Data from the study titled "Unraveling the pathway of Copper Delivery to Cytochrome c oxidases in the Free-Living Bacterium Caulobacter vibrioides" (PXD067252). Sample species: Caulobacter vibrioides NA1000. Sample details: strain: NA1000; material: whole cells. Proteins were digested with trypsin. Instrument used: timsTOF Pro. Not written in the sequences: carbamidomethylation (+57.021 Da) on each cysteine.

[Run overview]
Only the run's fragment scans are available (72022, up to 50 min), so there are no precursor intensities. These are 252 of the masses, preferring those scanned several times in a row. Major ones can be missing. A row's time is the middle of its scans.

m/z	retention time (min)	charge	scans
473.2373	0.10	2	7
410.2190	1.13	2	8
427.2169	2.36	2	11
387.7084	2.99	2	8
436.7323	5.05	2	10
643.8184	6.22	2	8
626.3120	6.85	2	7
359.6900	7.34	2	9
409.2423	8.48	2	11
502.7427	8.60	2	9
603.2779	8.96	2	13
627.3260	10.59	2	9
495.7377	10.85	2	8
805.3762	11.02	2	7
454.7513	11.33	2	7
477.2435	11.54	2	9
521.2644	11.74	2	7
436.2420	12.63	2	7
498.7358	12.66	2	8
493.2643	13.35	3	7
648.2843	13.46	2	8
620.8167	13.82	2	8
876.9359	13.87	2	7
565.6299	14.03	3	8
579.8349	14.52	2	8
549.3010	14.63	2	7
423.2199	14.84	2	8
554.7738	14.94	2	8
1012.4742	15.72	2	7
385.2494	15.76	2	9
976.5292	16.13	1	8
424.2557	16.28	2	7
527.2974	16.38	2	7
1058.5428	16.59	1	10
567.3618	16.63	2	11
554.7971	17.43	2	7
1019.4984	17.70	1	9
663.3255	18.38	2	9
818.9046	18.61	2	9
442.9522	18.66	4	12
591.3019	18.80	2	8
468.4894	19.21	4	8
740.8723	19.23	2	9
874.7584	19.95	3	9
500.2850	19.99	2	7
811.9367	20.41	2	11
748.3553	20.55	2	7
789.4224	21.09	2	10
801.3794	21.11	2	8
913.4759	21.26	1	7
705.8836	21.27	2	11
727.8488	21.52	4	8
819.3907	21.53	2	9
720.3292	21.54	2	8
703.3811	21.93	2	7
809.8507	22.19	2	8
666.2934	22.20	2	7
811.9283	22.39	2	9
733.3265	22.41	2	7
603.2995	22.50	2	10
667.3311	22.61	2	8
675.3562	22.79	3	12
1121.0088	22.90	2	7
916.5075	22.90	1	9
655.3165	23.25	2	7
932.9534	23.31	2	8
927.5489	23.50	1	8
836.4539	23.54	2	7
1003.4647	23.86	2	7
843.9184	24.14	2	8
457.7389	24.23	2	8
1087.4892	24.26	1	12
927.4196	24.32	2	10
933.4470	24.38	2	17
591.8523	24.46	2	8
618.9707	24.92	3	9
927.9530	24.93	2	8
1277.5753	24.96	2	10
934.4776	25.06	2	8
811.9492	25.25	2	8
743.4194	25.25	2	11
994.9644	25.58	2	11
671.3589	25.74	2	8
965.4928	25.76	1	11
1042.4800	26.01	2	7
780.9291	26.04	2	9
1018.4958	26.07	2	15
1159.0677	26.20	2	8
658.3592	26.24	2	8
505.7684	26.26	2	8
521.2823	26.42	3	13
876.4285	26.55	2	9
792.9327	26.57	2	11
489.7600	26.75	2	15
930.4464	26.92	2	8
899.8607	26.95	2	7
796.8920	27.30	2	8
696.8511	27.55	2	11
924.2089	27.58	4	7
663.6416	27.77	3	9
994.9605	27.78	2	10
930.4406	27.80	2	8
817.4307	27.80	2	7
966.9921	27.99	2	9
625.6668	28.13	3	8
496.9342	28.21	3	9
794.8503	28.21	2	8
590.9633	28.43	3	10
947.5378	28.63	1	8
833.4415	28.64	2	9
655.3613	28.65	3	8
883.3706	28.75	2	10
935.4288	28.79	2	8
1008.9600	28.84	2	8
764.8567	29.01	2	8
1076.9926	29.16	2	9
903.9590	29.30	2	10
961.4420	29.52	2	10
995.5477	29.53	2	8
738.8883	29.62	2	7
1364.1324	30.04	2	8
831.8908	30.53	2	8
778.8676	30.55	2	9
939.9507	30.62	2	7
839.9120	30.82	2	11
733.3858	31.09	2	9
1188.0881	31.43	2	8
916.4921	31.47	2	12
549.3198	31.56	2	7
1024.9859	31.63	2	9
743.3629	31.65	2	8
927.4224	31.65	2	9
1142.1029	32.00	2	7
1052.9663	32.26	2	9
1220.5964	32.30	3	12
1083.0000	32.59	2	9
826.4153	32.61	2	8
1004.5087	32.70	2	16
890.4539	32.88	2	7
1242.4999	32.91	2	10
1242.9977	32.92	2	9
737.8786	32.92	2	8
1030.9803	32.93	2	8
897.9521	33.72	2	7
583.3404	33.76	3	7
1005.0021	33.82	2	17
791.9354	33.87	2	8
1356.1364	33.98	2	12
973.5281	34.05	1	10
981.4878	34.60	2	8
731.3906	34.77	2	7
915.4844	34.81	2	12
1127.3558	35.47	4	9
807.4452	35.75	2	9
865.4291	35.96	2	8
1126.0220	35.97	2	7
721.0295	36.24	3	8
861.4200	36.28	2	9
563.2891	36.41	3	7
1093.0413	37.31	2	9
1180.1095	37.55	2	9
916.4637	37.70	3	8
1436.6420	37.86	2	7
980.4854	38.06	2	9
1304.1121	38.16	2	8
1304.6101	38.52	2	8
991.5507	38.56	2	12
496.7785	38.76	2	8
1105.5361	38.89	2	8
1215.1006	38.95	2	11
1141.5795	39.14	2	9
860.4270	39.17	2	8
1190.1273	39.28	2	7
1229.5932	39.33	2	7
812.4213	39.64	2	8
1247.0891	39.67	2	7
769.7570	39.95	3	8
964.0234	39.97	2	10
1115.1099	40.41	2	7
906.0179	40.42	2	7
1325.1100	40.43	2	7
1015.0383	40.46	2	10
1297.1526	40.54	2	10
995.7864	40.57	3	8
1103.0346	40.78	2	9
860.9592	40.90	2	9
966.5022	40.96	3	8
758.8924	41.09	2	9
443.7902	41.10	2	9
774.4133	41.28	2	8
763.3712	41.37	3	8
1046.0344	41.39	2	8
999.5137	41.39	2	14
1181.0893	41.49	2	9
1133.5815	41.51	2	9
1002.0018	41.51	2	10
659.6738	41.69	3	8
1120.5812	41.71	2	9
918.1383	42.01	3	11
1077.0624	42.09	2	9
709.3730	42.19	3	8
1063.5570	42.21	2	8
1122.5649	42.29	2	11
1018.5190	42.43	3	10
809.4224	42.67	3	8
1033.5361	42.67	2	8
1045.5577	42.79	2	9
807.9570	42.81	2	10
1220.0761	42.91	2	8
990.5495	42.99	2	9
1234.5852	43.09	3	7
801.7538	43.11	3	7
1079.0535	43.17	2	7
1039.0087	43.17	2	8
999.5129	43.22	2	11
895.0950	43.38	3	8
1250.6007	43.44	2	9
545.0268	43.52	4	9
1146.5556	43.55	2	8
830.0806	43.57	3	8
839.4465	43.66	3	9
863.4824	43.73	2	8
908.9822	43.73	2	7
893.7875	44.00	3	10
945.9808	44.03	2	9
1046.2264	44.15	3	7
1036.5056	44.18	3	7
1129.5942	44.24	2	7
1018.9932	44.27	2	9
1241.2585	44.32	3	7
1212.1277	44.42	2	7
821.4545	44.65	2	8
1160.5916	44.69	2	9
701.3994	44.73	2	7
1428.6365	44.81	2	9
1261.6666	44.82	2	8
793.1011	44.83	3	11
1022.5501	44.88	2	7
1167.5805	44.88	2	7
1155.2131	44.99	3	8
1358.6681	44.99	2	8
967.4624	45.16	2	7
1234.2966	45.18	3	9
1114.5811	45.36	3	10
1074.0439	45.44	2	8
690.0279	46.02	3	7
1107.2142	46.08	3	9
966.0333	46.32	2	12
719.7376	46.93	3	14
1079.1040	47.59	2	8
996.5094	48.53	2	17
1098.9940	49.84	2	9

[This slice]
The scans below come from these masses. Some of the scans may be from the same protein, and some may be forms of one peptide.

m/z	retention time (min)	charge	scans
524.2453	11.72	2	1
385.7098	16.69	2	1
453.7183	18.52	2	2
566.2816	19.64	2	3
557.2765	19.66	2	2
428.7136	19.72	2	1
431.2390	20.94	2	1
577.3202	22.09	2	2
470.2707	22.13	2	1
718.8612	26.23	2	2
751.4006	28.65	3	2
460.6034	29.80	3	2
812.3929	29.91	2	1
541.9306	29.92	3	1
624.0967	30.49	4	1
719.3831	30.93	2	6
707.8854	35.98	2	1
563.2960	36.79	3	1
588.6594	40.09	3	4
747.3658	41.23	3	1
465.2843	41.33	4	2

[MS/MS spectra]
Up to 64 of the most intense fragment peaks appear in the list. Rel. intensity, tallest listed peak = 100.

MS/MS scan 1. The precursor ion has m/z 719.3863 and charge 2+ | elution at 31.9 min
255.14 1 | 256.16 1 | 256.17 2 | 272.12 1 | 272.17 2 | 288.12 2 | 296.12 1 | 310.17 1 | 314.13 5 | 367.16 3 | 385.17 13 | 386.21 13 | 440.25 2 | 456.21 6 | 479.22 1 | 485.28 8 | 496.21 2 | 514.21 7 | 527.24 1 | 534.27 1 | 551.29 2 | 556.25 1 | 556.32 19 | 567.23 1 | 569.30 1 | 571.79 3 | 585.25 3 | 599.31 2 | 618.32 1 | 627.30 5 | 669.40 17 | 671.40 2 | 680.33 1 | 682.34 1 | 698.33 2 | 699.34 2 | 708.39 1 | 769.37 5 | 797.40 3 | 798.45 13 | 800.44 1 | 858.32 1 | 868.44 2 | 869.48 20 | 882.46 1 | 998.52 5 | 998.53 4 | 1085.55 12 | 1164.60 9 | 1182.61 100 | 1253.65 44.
Potential peptides:
* AIAPSEAELAVNPR (0.99)
Peak assignments: y11 = 1182.61 | y12 = 1253.65 | y8 = 869.48 | y5 = 556.32 | y6 = 669.40 | y7 = 798.45 | internal APSE = 385.17 | y3 = 386.21 | y10 = 1085.55 | y11-H2O = 1164.60 | y4 = 485.28 | internal PSEAE = 514.21 | y9 = 998.52 | internal PSE = 314.13 | internal PSEAEL = 627.30 | b8 = 769.37 | y2 = 272.17 | internal SEA = 288.12 | b6-H2O = 551.29 | b3 = 256.17 | b5 = 440.25 | b6 = 569.30 | y12-H2O^2 = 618.32 | y2-NH3 = 255.14 | y10-H2O^2 = 534.27 | b9 = 882.46

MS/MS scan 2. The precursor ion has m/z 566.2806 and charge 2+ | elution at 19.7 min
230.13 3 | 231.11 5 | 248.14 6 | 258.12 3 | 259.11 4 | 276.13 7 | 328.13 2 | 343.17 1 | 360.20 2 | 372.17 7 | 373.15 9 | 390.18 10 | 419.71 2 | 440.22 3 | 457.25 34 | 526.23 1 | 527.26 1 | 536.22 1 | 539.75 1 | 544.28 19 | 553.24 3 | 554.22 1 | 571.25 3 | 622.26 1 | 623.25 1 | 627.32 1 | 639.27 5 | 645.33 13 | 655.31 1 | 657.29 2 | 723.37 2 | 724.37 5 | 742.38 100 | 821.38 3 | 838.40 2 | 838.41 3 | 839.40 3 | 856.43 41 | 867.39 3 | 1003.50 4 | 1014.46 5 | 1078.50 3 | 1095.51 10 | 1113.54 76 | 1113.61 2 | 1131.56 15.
Potential peptides:
* QFNPTSPGQR (0.99)
Peak assignments: y7 = 742.38 | y8 = 856.43 | y4 = 457.25 | y5 = 544.28 | precursor = 1131.56 | y6 = 645.33 | b3 = 390.18 | b3-NH3 = 373.15 | b3-H2O = 372.17 | b2 = 276.13 | a2 = 248.14 | y7-H2O = 724.37 | y9 = 1003.50 | b2-NH3 = 259.11 | y4-NH3 = 440.22 | y8-NH3 = 839.40 | b2-H2O = 258.12 | b5-NH3 = 571.25 | y3 = 360.20 | b6-H2O = 657.29 | y8-H2O^2 = 419.71 | y6-H2O = 627.32 | y5-NH3 = 527.26

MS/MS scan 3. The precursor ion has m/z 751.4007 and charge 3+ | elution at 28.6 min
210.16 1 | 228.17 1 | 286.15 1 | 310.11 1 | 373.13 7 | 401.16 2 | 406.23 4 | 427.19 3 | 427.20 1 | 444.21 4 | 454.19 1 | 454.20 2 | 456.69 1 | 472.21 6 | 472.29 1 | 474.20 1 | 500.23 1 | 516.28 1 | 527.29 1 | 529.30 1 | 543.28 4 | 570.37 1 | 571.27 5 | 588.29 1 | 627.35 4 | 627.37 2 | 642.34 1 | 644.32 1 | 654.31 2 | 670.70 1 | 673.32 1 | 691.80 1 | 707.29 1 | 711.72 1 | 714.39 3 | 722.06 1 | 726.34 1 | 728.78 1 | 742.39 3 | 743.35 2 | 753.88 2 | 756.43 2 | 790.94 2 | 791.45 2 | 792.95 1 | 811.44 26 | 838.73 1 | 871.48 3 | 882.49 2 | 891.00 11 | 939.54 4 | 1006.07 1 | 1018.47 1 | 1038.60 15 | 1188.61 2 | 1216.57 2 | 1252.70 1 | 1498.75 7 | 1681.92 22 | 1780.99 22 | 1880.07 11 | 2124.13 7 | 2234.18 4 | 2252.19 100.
Potential peptides:
* AGDEVVTAEKVDVKPGNASPLR (0.99)
Peak assignments: precursor = 2252.19 | y8 = 811.44 | y16 = 1681.92 | y17 = 1780.99 | y10 = 1038.60 | y18 = 1880.07 | y17^2 = 891.00 | y20 = 2124.13 | b4 = 373.13 | b5 = 472.21 | b6 = 571.27 | y8^2 = 406.23 | y9 = 939.54 | a6 = 543.28 | a5 = 444.21 | y7 = 714.39 | y15^2 = 790.94 | b5-H2O = 454.20 | y17-NH3^2 = 882.49 | b7-H2O = 654.31 | b8 = 743.35 | y12 = 1252.70 | y4 = 472.29

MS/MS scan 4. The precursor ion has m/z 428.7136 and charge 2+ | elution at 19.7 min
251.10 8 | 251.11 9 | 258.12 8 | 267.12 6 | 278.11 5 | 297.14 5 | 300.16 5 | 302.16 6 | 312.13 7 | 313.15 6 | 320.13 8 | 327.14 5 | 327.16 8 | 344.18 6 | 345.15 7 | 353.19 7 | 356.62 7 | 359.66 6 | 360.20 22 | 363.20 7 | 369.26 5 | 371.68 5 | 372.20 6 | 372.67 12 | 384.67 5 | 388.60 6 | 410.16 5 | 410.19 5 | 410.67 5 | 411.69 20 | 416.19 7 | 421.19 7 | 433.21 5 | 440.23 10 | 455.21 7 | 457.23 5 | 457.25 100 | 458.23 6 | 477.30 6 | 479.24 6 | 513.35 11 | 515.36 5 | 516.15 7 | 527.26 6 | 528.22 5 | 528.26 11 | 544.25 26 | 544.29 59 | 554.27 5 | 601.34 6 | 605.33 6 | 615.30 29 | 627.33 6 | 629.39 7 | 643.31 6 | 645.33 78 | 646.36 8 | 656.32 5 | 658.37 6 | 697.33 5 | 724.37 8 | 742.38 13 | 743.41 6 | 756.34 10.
Relative to scan 2, this peptide measures about 275.13 Da lighter. The peaks in common include that scan's y3, y4, y5, y6 and y7.
Potential peptides:
* NPTSPGQR (0.90)
Peak assignments: y4 = 457.25 | y6 = 645.33 | y5 = 544.29 | y3 = 360.20 | y7 = 742.38 | y4-NH3 = 440.23 | y7-H2O = 724.37 | y5-NH3 = 527.26 | y6-H2O = 627.33 | b3 = 313.15 | b6 = 554.27

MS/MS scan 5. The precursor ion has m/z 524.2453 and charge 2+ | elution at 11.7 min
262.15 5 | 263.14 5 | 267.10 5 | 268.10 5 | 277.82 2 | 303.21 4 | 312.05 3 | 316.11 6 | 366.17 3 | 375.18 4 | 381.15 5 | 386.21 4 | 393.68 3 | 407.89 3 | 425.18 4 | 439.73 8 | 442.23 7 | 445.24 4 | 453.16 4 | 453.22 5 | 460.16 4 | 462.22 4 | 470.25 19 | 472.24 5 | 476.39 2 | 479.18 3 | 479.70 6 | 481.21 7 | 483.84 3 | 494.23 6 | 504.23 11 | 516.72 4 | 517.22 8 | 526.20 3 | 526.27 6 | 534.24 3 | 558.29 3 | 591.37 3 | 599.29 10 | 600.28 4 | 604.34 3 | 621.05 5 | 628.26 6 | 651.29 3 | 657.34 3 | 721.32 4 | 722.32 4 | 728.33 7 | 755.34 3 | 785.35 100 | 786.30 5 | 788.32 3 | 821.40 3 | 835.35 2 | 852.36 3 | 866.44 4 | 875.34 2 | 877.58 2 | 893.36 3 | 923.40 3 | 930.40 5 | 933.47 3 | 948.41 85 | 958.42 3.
Potential peptides:
* VYGEEHASR (0.99)
Peak assignments: y7 = 785.35 | y8 = 948.41 | y4 = 470.25 | y5 = 599.29 | y6 = 728.33 | internal GEE = 316.11 | y8-H2O = 930.40 | b2 = 263.14 | y2 = 262.15 | y4-NH3 = 453.22 | internal EHAS = 425.18 | internal YGEE = 479.18

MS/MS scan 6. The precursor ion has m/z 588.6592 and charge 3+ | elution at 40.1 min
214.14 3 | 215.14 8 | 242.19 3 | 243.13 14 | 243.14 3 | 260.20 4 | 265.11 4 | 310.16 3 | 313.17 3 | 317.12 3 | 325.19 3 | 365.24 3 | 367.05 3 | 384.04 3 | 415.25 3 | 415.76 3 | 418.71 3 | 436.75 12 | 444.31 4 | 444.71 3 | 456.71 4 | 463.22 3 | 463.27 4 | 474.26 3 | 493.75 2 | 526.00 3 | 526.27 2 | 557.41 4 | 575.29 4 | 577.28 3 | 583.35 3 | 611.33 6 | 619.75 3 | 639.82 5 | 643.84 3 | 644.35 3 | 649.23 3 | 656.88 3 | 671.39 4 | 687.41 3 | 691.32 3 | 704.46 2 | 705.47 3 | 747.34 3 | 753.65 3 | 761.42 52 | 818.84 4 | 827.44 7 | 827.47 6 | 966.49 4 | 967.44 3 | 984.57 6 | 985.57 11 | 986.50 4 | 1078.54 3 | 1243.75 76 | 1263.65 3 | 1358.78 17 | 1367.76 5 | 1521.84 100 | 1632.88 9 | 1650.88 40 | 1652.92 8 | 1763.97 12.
Potential peptides:
* LEYDPNRTAFIALIK (0.99)
Peak assignments: y13 = 1521.84 | y11 = 1243.75 | y13^2 = 761.42 | y14 = 1650.88 | y12 = 1358.78 | b2 = 243.13 | precursor = 1763.97 | y14-H2O = 1632.88 | a2 = 215.14 | y5 = 557.41 | y12-NH3^2 = 671.39 | y2 = 260.20 | y4 = 444.31 | y2-H2O = 242.19 | b7^2 = 444.71 | y6 = 704.46

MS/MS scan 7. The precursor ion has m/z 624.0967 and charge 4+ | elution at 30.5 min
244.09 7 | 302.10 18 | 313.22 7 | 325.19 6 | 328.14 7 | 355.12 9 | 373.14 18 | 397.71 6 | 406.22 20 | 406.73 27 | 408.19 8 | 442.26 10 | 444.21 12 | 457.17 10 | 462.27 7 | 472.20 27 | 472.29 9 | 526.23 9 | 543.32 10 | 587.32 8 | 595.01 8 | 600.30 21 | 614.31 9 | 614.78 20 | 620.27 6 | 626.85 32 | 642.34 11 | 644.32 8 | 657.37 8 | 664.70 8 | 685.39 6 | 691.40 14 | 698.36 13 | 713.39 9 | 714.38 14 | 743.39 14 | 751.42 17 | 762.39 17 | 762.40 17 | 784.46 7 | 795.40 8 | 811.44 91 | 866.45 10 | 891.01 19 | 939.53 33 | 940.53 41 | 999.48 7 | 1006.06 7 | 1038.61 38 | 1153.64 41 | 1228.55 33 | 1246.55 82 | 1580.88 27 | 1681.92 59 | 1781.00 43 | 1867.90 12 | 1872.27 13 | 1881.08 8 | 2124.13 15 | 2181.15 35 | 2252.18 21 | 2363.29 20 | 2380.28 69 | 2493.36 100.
Relative to scan 3, this peptide measures about 241.18 Da heavier. Recurring here: that scan's y8, y8^2, y9, y10, y16, y17, y17^2 and y20. Shifted by that mass: that scan's b4 to 614.31 (b6 here), b5 to 713.39 (b7 here).
Potential peptides:
* LKAGDEVVTAEKVDVKPGNASPLR (0.99)
Peak assignments: precursor = 2493.36 | y8 = 811.44 | y23 = 2380.28 | y16 = 1681.92 | y17 = 1781.00 | y11 = 1153.64 | y18^2 = 940.53 | y10 = 1038.61 | y21 = 2181.15 | y9 = 939.53 | y12^2 = 626.85 | y15 = 1580.88 | b8^2 = 406.73 | y22 = 2252.18 | y23-NH3 = 2363.29 | y8^2 = 406.22 | y17^2 = 891.01 | internal GDE = 302.10 | y20 = 2124.13 | y7 = 714.38 | internal KVDV = 442.26 | y5 = 543.32 | b7 = 713.39 | y4 = 472.29 | b6 = 614.31 | y6 = 657.37 | internal AGD = 244.09 | b3 = 313.22 | y8-NH3^2 = 397.71 | a7 = 685.39

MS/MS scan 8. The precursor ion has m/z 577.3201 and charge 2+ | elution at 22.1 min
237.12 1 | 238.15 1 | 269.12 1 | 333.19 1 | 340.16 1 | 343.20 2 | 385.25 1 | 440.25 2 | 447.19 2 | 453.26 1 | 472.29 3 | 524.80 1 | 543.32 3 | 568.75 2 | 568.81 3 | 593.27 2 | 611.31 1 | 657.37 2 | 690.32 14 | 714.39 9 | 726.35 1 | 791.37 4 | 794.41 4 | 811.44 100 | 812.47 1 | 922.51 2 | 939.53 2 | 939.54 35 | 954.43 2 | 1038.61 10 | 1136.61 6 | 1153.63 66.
Relative to scan 3, this peptide measures about 1098.55 Da lighter. Shared peaks include that scan's y4, y7, y8, y9 and y10.
Potential peptides:
* DVKPGNASPLR (0.99)
Peak assignments: y8 = 811.44 | precursor = 1153.63 | y9 = 939.54 | y10 = 1038.61 | y7 = 714.39 | y8-NH3 = 794.41 | y4 = 472.29 | precursor-NH3^2 = 568.81 | y5 = 543.32 | b4 = 440.25 | y6 = 657.37 | y9-NH3 = 922.51 | b3 = 343.20 | y3 = 385.25 | internal PGN = 269.12 | b6 = 611.31 | internal PGNA = 340.16

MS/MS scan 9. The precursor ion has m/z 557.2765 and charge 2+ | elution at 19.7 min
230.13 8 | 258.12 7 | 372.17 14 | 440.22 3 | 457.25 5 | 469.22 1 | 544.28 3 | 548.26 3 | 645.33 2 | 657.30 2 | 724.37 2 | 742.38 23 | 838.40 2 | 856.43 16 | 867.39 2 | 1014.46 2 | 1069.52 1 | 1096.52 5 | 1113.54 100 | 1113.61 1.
Potential peptides: unassigned

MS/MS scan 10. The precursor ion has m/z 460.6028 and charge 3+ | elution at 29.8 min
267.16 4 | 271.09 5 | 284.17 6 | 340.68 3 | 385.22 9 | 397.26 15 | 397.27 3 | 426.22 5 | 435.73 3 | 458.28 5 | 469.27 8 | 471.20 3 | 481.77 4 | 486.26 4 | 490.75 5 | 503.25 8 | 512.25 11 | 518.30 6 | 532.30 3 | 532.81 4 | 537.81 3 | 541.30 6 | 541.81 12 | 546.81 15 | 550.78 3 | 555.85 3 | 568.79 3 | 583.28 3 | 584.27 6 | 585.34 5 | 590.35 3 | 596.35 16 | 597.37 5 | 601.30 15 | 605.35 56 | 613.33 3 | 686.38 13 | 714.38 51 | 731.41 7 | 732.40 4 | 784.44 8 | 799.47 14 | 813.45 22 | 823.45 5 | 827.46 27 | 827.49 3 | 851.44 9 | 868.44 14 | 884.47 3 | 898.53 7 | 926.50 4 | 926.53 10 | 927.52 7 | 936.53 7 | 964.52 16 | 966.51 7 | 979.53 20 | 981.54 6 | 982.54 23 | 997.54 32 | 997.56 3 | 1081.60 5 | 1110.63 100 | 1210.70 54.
Potential peptides:
* GLVLIDRSELHK (0.99)
Peak assignments: y9 = 1110.63 | y10^2 = 605.35 | y8 = 997.54 | y8-H2O = 979.53 | y10-H2O^2 = 596.35 | y9-H2O^2 = 546.81 | y3 = 397.26 | y6^2 = 385.22 | y2 = 284.17 | y5 = 613.33

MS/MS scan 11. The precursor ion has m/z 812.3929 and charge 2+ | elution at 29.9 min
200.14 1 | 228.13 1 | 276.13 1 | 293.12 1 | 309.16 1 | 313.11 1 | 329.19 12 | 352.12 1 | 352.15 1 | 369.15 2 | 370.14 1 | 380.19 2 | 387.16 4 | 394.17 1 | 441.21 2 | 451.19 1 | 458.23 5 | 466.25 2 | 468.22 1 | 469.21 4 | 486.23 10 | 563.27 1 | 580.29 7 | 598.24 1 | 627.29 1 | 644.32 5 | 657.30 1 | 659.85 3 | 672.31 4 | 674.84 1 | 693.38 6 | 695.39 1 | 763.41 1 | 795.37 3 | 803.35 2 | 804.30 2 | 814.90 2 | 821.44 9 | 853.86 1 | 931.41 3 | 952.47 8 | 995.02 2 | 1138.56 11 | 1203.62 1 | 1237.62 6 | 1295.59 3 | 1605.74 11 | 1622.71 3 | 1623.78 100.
Potential peptides:
* SGGGQVWMQINHPGR (0.99)
Peak assignments: precursor = 1623.78 | y3 = 329.19 | y9 = 1138.56 | b6 = 486.23 | y7 = 821.44 | y8 = 952.47 | y5 = 580.29 | y10 = 1237.62 | y6 = 693.38 | a6 = 458.23 | a7 = 644.32 | b7 = 672.31 | b5 = 387.16 | b6-NH3 = 469.21 | b12 = 1295.59 | b9 = 931.41 | y4 = 466.25 | b8 = 803.35 | b5-H2O = 369.15 | b5-NH3 = 370.14 | y5-NH3 = 563.27 | b6-H2O = 468.22 | y11-NH3^2 = 674.84

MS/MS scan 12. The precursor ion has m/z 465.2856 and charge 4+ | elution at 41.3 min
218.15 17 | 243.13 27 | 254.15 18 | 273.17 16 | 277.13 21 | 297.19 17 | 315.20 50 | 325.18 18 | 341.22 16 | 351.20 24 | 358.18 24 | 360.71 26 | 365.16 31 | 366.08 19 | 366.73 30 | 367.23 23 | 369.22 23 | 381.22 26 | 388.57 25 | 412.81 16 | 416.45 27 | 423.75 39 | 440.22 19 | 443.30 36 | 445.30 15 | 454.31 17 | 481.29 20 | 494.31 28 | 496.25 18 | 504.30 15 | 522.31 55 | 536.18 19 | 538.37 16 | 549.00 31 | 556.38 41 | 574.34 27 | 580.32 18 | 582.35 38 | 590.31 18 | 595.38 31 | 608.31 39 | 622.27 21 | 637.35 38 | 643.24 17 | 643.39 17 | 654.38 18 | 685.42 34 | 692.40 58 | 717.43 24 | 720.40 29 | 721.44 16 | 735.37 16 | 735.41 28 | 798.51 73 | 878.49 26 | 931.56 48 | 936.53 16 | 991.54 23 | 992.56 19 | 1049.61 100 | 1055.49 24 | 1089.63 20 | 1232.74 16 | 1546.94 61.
Potential peptides:
* TLPIGTIIHNIELKPAK (0.99)
Peak assignments: y9 = 1049.61 | y7 = 798.51 | y14 = 1546.94 | y3 = 315.20 | y5 = 556.38 | y4 = 443.30 | y6 = 685.42 | y2 = 218.15 | y3-H2O = 297.19

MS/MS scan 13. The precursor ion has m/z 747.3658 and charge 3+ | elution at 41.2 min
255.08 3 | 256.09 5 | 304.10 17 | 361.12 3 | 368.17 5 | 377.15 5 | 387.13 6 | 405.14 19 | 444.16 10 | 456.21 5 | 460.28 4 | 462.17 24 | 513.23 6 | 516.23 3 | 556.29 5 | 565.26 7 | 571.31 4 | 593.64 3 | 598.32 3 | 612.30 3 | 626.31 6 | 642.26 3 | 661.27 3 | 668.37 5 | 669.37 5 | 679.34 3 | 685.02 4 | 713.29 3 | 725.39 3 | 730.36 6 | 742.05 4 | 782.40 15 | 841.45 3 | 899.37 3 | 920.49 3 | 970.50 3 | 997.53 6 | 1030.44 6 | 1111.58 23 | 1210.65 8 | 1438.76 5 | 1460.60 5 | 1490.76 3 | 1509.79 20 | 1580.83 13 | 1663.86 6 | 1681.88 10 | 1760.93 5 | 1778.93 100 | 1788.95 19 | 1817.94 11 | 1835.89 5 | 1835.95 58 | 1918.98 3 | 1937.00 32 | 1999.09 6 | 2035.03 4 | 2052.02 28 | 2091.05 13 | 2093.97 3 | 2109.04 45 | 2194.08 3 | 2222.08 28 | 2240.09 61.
Potential peptides:
* MGDTGPTAADLVNTLDHAELAK (0.99)
Peak assignments: y17 = 1778.93 | precursor = 2240.09 | y18 = 1835.95 | y21 = 2109.04 | y19 = 1937.00 | y20 = 2052.02 | b5 = 462.17 | y10 = 1111.58 | y14 = 1509.79 | b4 = 405.14 | b3 = 304.10 | y15-NH3^2 = 782.40 | y15 = 1580.83 | y21-H2O = 2091.05 | y18-H2O = 1817.94 | b5-H2O = 444.16 | y16 = 1681.88 | y11 = 1210.65 | y16-H2O = 1663.86 | b11 = 1030.44 | b4-H2O = 387.13 | y9 = 997.53 | y17-H2O = 1760.93 | a4 = 377.15 | y13 = 1438.76 | y10^2 = 556.29 | y6 = 668.37 | y4 = 460.28 | y20-NH3 = 2035.03 | b8-H2O = 713.29 | y19-H2O = 1918.98 | b7-H2O = 642.26 | b21 = 2093.97 | y16^2 = 841.45 | b10-H2O = 899.37

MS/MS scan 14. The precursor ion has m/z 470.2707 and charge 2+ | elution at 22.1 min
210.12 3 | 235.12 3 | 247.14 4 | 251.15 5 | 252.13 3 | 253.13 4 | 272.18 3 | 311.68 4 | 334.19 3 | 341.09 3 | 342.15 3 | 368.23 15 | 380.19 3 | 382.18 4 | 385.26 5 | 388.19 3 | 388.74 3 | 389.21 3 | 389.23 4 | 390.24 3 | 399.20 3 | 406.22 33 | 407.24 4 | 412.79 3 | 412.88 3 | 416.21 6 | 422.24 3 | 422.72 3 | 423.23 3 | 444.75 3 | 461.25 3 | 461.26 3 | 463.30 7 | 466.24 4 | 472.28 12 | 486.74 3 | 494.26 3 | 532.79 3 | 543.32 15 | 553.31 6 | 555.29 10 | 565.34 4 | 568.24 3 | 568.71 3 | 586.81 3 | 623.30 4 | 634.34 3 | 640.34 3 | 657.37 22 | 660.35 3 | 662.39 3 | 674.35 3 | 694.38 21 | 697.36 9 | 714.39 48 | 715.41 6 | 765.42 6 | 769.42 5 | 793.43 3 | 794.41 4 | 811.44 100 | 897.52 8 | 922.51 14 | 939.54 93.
Compared with scan 8, the neutral mass is about 214.10 Da lighter. Recurring here: that scan's y3, y4, y5, y6, y7 and y8.
Potential peptides:
* KPGNASPLR (0.99)
Peak assignments: y8 = 811.44 | precursor = 939.54 | y7 = 714.39 | y8^2 = 406.22 | y6 = 657.37 | y3-NH3 = 368.23 | y5 = 543.32 | y4 = 472.28 | b6 = 555.29 | y7-NH3 = 697.36 | b8 = 765.42 | y3 = 385.26 | y8-NH3 = 794.41 | b4-NH3 = 380.19 | precursor-H2O^2 = 461.26 | y6-NH3 = 640.34 | y8-H2O = 793.43 | b7-H2O = 634.34

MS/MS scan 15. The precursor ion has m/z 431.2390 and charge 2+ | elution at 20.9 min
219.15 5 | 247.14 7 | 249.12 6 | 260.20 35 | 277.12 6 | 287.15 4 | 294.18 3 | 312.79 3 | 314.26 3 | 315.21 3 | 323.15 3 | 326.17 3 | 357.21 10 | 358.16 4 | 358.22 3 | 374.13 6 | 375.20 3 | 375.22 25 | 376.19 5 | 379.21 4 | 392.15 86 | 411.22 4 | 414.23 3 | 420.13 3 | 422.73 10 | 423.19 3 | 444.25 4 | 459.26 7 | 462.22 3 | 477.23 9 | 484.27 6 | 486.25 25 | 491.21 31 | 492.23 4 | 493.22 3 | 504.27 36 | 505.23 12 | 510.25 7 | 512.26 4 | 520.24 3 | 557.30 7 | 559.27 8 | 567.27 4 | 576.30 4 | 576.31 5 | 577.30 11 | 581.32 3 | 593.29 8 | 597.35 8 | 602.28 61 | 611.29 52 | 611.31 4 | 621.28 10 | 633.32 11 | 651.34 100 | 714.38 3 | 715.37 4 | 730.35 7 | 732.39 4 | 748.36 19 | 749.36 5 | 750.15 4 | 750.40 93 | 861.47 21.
Potential peptides: no reliable match

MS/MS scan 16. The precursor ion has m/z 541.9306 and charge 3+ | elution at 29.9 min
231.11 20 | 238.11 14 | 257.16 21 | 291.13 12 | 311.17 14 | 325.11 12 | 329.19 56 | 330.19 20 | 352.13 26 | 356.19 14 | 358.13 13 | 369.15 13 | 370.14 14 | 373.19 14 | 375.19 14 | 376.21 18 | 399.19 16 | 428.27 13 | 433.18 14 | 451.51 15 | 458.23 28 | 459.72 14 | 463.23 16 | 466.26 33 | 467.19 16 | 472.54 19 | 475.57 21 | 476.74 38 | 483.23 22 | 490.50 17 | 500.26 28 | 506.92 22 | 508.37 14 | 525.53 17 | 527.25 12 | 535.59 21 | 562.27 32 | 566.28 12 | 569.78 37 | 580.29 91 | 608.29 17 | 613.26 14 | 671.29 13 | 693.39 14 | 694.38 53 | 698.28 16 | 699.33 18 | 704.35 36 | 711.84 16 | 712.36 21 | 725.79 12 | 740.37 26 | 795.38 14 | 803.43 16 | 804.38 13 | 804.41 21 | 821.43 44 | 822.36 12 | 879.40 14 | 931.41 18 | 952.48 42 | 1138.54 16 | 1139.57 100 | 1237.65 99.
The same neutral mass as scan 11, in a different charge state and at about the same time. The peaks in common include that scan's y3, y4, y5, y6, y7, y8, y9 and y10.
Potential peptides:
* SGGGQVWMQINHPGR (0.99)
Peak assignments: y10 = 1237.65 | y5 = 580.29 | y3 = 329.19 | y7 = 821.43 | y8 = 952.48 | y8^2 = 476.74 | y9^2 = 569.78 | y4 = 466.26 | y13^2 = 740.37 | y7-NH3 = 804.41 | b9 = 931.41 | y9 = 1138.54 | y12^2 = 711.84 | y6 = 693.39 | b5-NH3 = 370.14 | internal MQI = 373.19 | b5-H2O = 369.15

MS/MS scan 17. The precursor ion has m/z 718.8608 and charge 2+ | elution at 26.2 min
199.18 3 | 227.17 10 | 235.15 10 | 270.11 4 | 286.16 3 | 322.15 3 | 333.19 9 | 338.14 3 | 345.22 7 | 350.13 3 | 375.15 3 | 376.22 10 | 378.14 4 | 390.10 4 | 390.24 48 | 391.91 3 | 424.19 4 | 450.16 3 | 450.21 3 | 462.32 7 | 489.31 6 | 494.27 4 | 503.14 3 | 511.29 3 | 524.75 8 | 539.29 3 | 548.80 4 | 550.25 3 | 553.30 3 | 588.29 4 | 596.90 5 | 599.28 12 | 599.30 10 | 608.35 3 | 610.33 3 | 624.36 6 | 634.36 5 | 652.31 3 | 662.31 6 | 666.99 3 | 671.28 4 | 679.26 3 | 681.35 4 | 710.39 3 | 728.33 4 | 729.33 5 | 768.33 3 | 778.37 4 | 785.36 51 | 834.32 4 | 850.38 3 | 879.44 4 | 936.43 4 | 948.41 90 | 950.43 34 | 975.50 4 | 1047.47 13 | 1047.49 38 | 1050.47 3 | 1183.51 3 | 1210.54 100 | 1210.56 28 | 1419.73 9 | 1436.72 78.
Compared with scan 5, this peptide measures about 389.23 Da heavier. The peaks in common include scan 5's y5, y6, y7 and y8.
Potential peptides:
* ILYVYGEEHASR (0.99)
Peak assignments: y10 = 1210.54 | y8 = 948.41 | precursor = 1436.72 | y7 = 785.36 | b3 = 390.24 | y9 = 1047.49 | b2 = 227.17 | y5 = 599.30 | internal LYV = 376.22 | y3 = 333.19 | y11^2 = 662.31 | b4 = 489.31 | b5-H2O = 634.36 | y6 = 728.33 | b10^2 = 588.29 | a2 = 199.18 | internal YGE = 350.13 | internal LYVY = 539.29 | y7-NH3 = 768.33

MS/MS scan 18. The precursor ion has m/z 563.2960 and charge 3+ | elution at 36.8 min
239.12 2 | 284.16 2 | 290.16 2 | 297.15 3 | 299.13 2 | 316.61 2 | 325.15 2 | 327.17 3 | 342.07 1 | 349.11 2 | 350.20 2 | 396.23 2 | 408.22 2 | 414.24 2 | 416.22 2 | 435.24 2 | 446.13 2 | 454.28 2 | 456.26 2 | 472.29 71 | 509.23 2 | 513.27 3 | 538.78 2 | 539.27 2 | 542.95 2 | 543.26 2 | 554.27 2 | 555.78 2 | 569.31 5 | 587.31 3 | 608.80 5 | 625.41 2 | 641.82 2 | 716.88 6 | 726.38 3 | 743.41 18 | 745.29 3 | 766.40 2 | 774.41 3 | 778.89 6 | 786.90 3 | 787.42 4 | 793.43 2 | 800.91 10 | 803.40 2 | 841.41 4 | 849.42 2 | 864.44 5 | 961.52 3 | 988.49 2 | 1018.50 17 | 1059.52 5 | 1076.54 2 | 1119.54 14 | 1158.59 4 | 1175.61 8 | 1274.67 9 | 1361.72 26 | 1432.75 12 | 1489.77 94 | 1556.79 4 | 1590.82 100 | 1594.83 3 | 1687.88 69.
Potential peptides:
* PTGASVVAFDRDPTVR (0.99)
Peak assignments: y15 = 1590.82 | y14 = 1489.77 | y4 = 472.29 | precursor = 1687.88 | y12 = 1361.72 | y6 = 743.41 | y13 = 1432.75 | y11 = 1274.67 | y10 = 1175.61 | y13^2 = 716.88 | y9-NH3 = 1059.52 | b12^2 = 608.80 | y5-H2O = 569.31 | y10-NH3 = 1158.59 | y7-NH3 = 841.41 | y5 = 587.31 | b4 = 327.17 | y6-NH3 = 726.38 | y15-H2O^2 = 786.90 | b6 = 513.27 | y4-H2O = 454.28 | y8-NH3 = 988.49 | y9^2 = 538.78 | y9 = 1076.54

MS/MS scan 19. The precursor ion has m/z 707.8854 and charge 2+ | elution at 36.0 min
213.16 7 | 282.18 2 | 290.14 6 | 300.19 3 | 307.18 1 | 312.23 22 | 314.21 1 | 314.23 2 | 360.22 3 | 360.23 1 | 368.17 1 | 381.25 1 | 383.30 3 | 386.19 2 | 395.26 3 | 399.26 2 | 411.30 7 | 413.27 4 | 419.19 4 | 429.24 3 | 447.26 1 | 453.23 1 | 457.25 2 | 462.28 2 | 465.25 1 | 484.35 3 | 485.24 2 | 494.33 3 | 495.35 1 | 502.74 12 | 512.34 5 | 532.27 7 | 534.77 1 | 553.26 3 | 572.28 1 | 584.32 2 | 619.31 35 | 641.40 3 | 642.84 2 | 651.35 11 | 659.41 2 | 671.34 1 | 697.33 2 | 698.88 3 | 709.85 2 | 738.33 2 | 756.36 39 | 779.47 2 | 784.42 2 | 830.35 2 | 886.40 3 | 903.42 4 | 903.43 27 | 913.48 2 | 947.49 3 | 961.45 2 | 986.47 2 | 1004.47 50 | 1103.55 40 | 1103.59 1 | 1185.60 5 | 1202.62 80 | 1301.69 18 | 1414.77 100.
Potential peptides:
* LVVVTFHSLEDR (0.99)
Peak assignments: precursor = 1414.77 | y10 = 1202.62 | y8 = 1004.47 | y9 = 1103.55 | y6 = 756.36 | y5 = 619.31 | y7 = 903.43 | b3 = 312.23 | y11 = 1301.69 | y8^2 = 502.74 | y11^2 = 651.35 | b2 = 213.16 | y4 = 532.27 | b4 = 411.30 | y2 = 290.14 | b5 = 512.34 | y10-NH3 = 1185.60 | y3 = 419.19 | precursor-H2O^2 = 698.88 | internal VVT = 300.19 | a5 = 484.35 | b6-H2O = 641.40 | b5-H2O = 494.33 | y7-NH3 = 886.40 | internal VVVT = 399.26 | y8-H2O = 986.47 | b6 = 659.41 | y11-NH3^2 = 642.84 | internal VVT-H2O = 282.18 | internal VVTF = 447.26

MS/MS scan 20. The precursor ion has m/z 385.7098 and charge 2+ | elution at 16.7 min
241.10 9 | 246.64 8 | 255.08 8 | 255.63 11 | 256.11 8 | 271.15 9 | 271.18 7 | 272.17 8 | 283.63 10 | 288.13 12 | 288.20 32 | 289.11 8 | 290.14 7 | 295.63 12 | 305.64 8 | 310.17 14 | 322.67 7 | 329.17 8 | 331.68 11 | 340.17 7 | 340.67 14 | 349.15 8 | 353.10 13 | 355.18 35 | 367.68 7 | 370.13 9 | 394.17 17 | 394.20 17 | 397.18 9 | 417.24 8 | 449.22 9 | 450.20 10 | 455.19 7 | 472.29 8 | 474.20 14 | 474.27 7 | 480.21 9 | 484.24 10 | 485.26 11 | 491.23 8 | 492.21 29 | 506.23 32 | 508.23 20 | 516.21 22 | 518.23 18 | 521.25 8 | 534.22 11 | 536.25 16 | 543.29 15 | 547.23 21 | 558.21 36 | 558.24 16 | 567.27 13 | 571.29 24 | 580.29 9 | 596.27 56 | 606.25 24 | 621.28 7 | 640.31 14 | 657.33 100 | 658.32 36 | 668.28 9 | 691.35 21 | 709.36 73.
Potential peptides:
* LNS(-h2o)GELR (0.85)
Peak assignments: y6 = 657.33 | y2 = 288.20 | y5 = 543.29 | y6-NH3 = 640.31 | y3 = 417.24 | y6^2 = 329.17 | y4 = 474.27 | y2-NH3 = 271.18

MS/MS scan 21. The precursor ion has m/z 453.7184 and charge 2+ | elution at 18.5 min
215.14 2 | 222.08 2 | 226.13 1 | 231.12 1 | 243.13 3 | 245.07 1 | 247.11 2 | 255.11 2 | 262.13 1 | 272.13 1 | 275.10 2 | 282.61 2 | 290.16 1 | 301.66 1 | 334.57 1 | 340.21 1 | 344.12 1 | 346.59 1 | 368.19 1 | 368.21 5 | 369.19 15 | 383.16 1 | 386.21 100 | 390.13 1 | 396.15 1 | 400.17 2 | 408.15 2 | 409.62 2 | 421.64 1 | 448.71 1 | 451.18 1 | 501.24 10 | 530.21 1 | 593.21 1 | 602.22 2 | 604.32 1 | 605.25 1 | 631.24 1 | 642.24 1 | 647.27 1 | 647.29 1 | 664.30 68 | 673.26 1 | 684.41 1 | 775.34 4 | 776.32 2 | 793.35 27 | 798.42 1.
Relative to scan 6, this peptide measures about 857.53 Da lighter. Shared peaks include scan 6's b2. Shifted by that mass: that scan's y11 to 386.21 (y3 here), y12 to 501.24 (y4 here), y13 to 664.30 (y5 here), y14 to 793.35 (y6 here).
Potential peptides:
* LEYDPNR (0.99)
Peak assignments: y3 = 386.21 | y5 = 664.30 | y6 = 793.35 | y3-NH3 = 369.19 | y4 = 501.24 | y3-H2O = 368.21 | y6-H2O = 775.34 | b2 = 243.13 | a2 = 215.14 | y6-NH3 = 776.32 | y5-NH3 = 647.29 | y2-NH3 = 272.13

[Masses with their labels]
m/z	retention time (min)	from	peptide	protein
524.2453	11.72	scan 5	VYGEEHASR	rsmH
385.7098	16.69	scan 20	LNS(-h2o)GELR	rplB
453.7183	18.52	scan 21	LEYDPNR	rplB
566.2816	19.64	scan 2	QFNPTSPGQR	rplB
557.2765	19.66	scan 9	unknown	-
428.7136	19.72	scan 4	NPTSPGQR	rplB
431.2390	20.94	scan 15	unknown	-
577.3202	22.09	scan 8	DVKPGNASPLR	rplB
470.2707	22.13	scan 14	KPGNASPLR	rplB
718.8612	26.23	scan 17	ILYVYGEEHASR	rsmH
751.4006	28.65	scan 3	AGDEVVTAEKVDVKPGNASPLR	rplB
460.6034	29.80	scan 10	GLVLIDRSELHK	rplB
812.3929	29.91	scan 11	SGGGQVWMQINHPGR	NADH-dependent flavin oxidoreductase (A0A0H3CAY7)
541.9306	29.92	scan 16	SGGGQVWMQINHPGR	NADH-dependent flavin oxidoreductase (A0A0H3CAY7)
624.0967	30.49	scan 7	LKAGDEVVTAEKVDVKPGNASPLR	rplB
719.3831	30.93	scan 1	AIAPSEAELAVNPR	rsmH
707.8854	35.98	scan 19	LVVVTFHSLEDR	rsmH
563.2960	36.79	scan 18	PTGASVVAFDRDPTVR	rsmH
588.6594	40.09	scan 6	LEYDPNRTAFIALIK	rplB
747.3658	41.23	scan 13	MGDTGPTAADLVNTLDHAELAK	rsmH
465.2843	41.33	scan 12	TLPIGTIIHNIELKPAK	rplB

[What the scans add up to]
- Scans 1, 5, 13, 17, 18 and 19: 6 peptides of Ribosomal RNA small subunit methyltransferase H (rsmH, B8H0A2). These scans cover residues 42-57, 120-153, 228-239 and 277-290 of its 311 residues.
- Scans 2, 3, 4, 6, 7, 8, 10, 12, 14, 20 and 21: 11 peptides of Large ribosomal subunit protein uL2 (rplB, B8H4D7). These scans cover residues 5-26, 80-94, 110-150 and 176-182 of its 279 residues.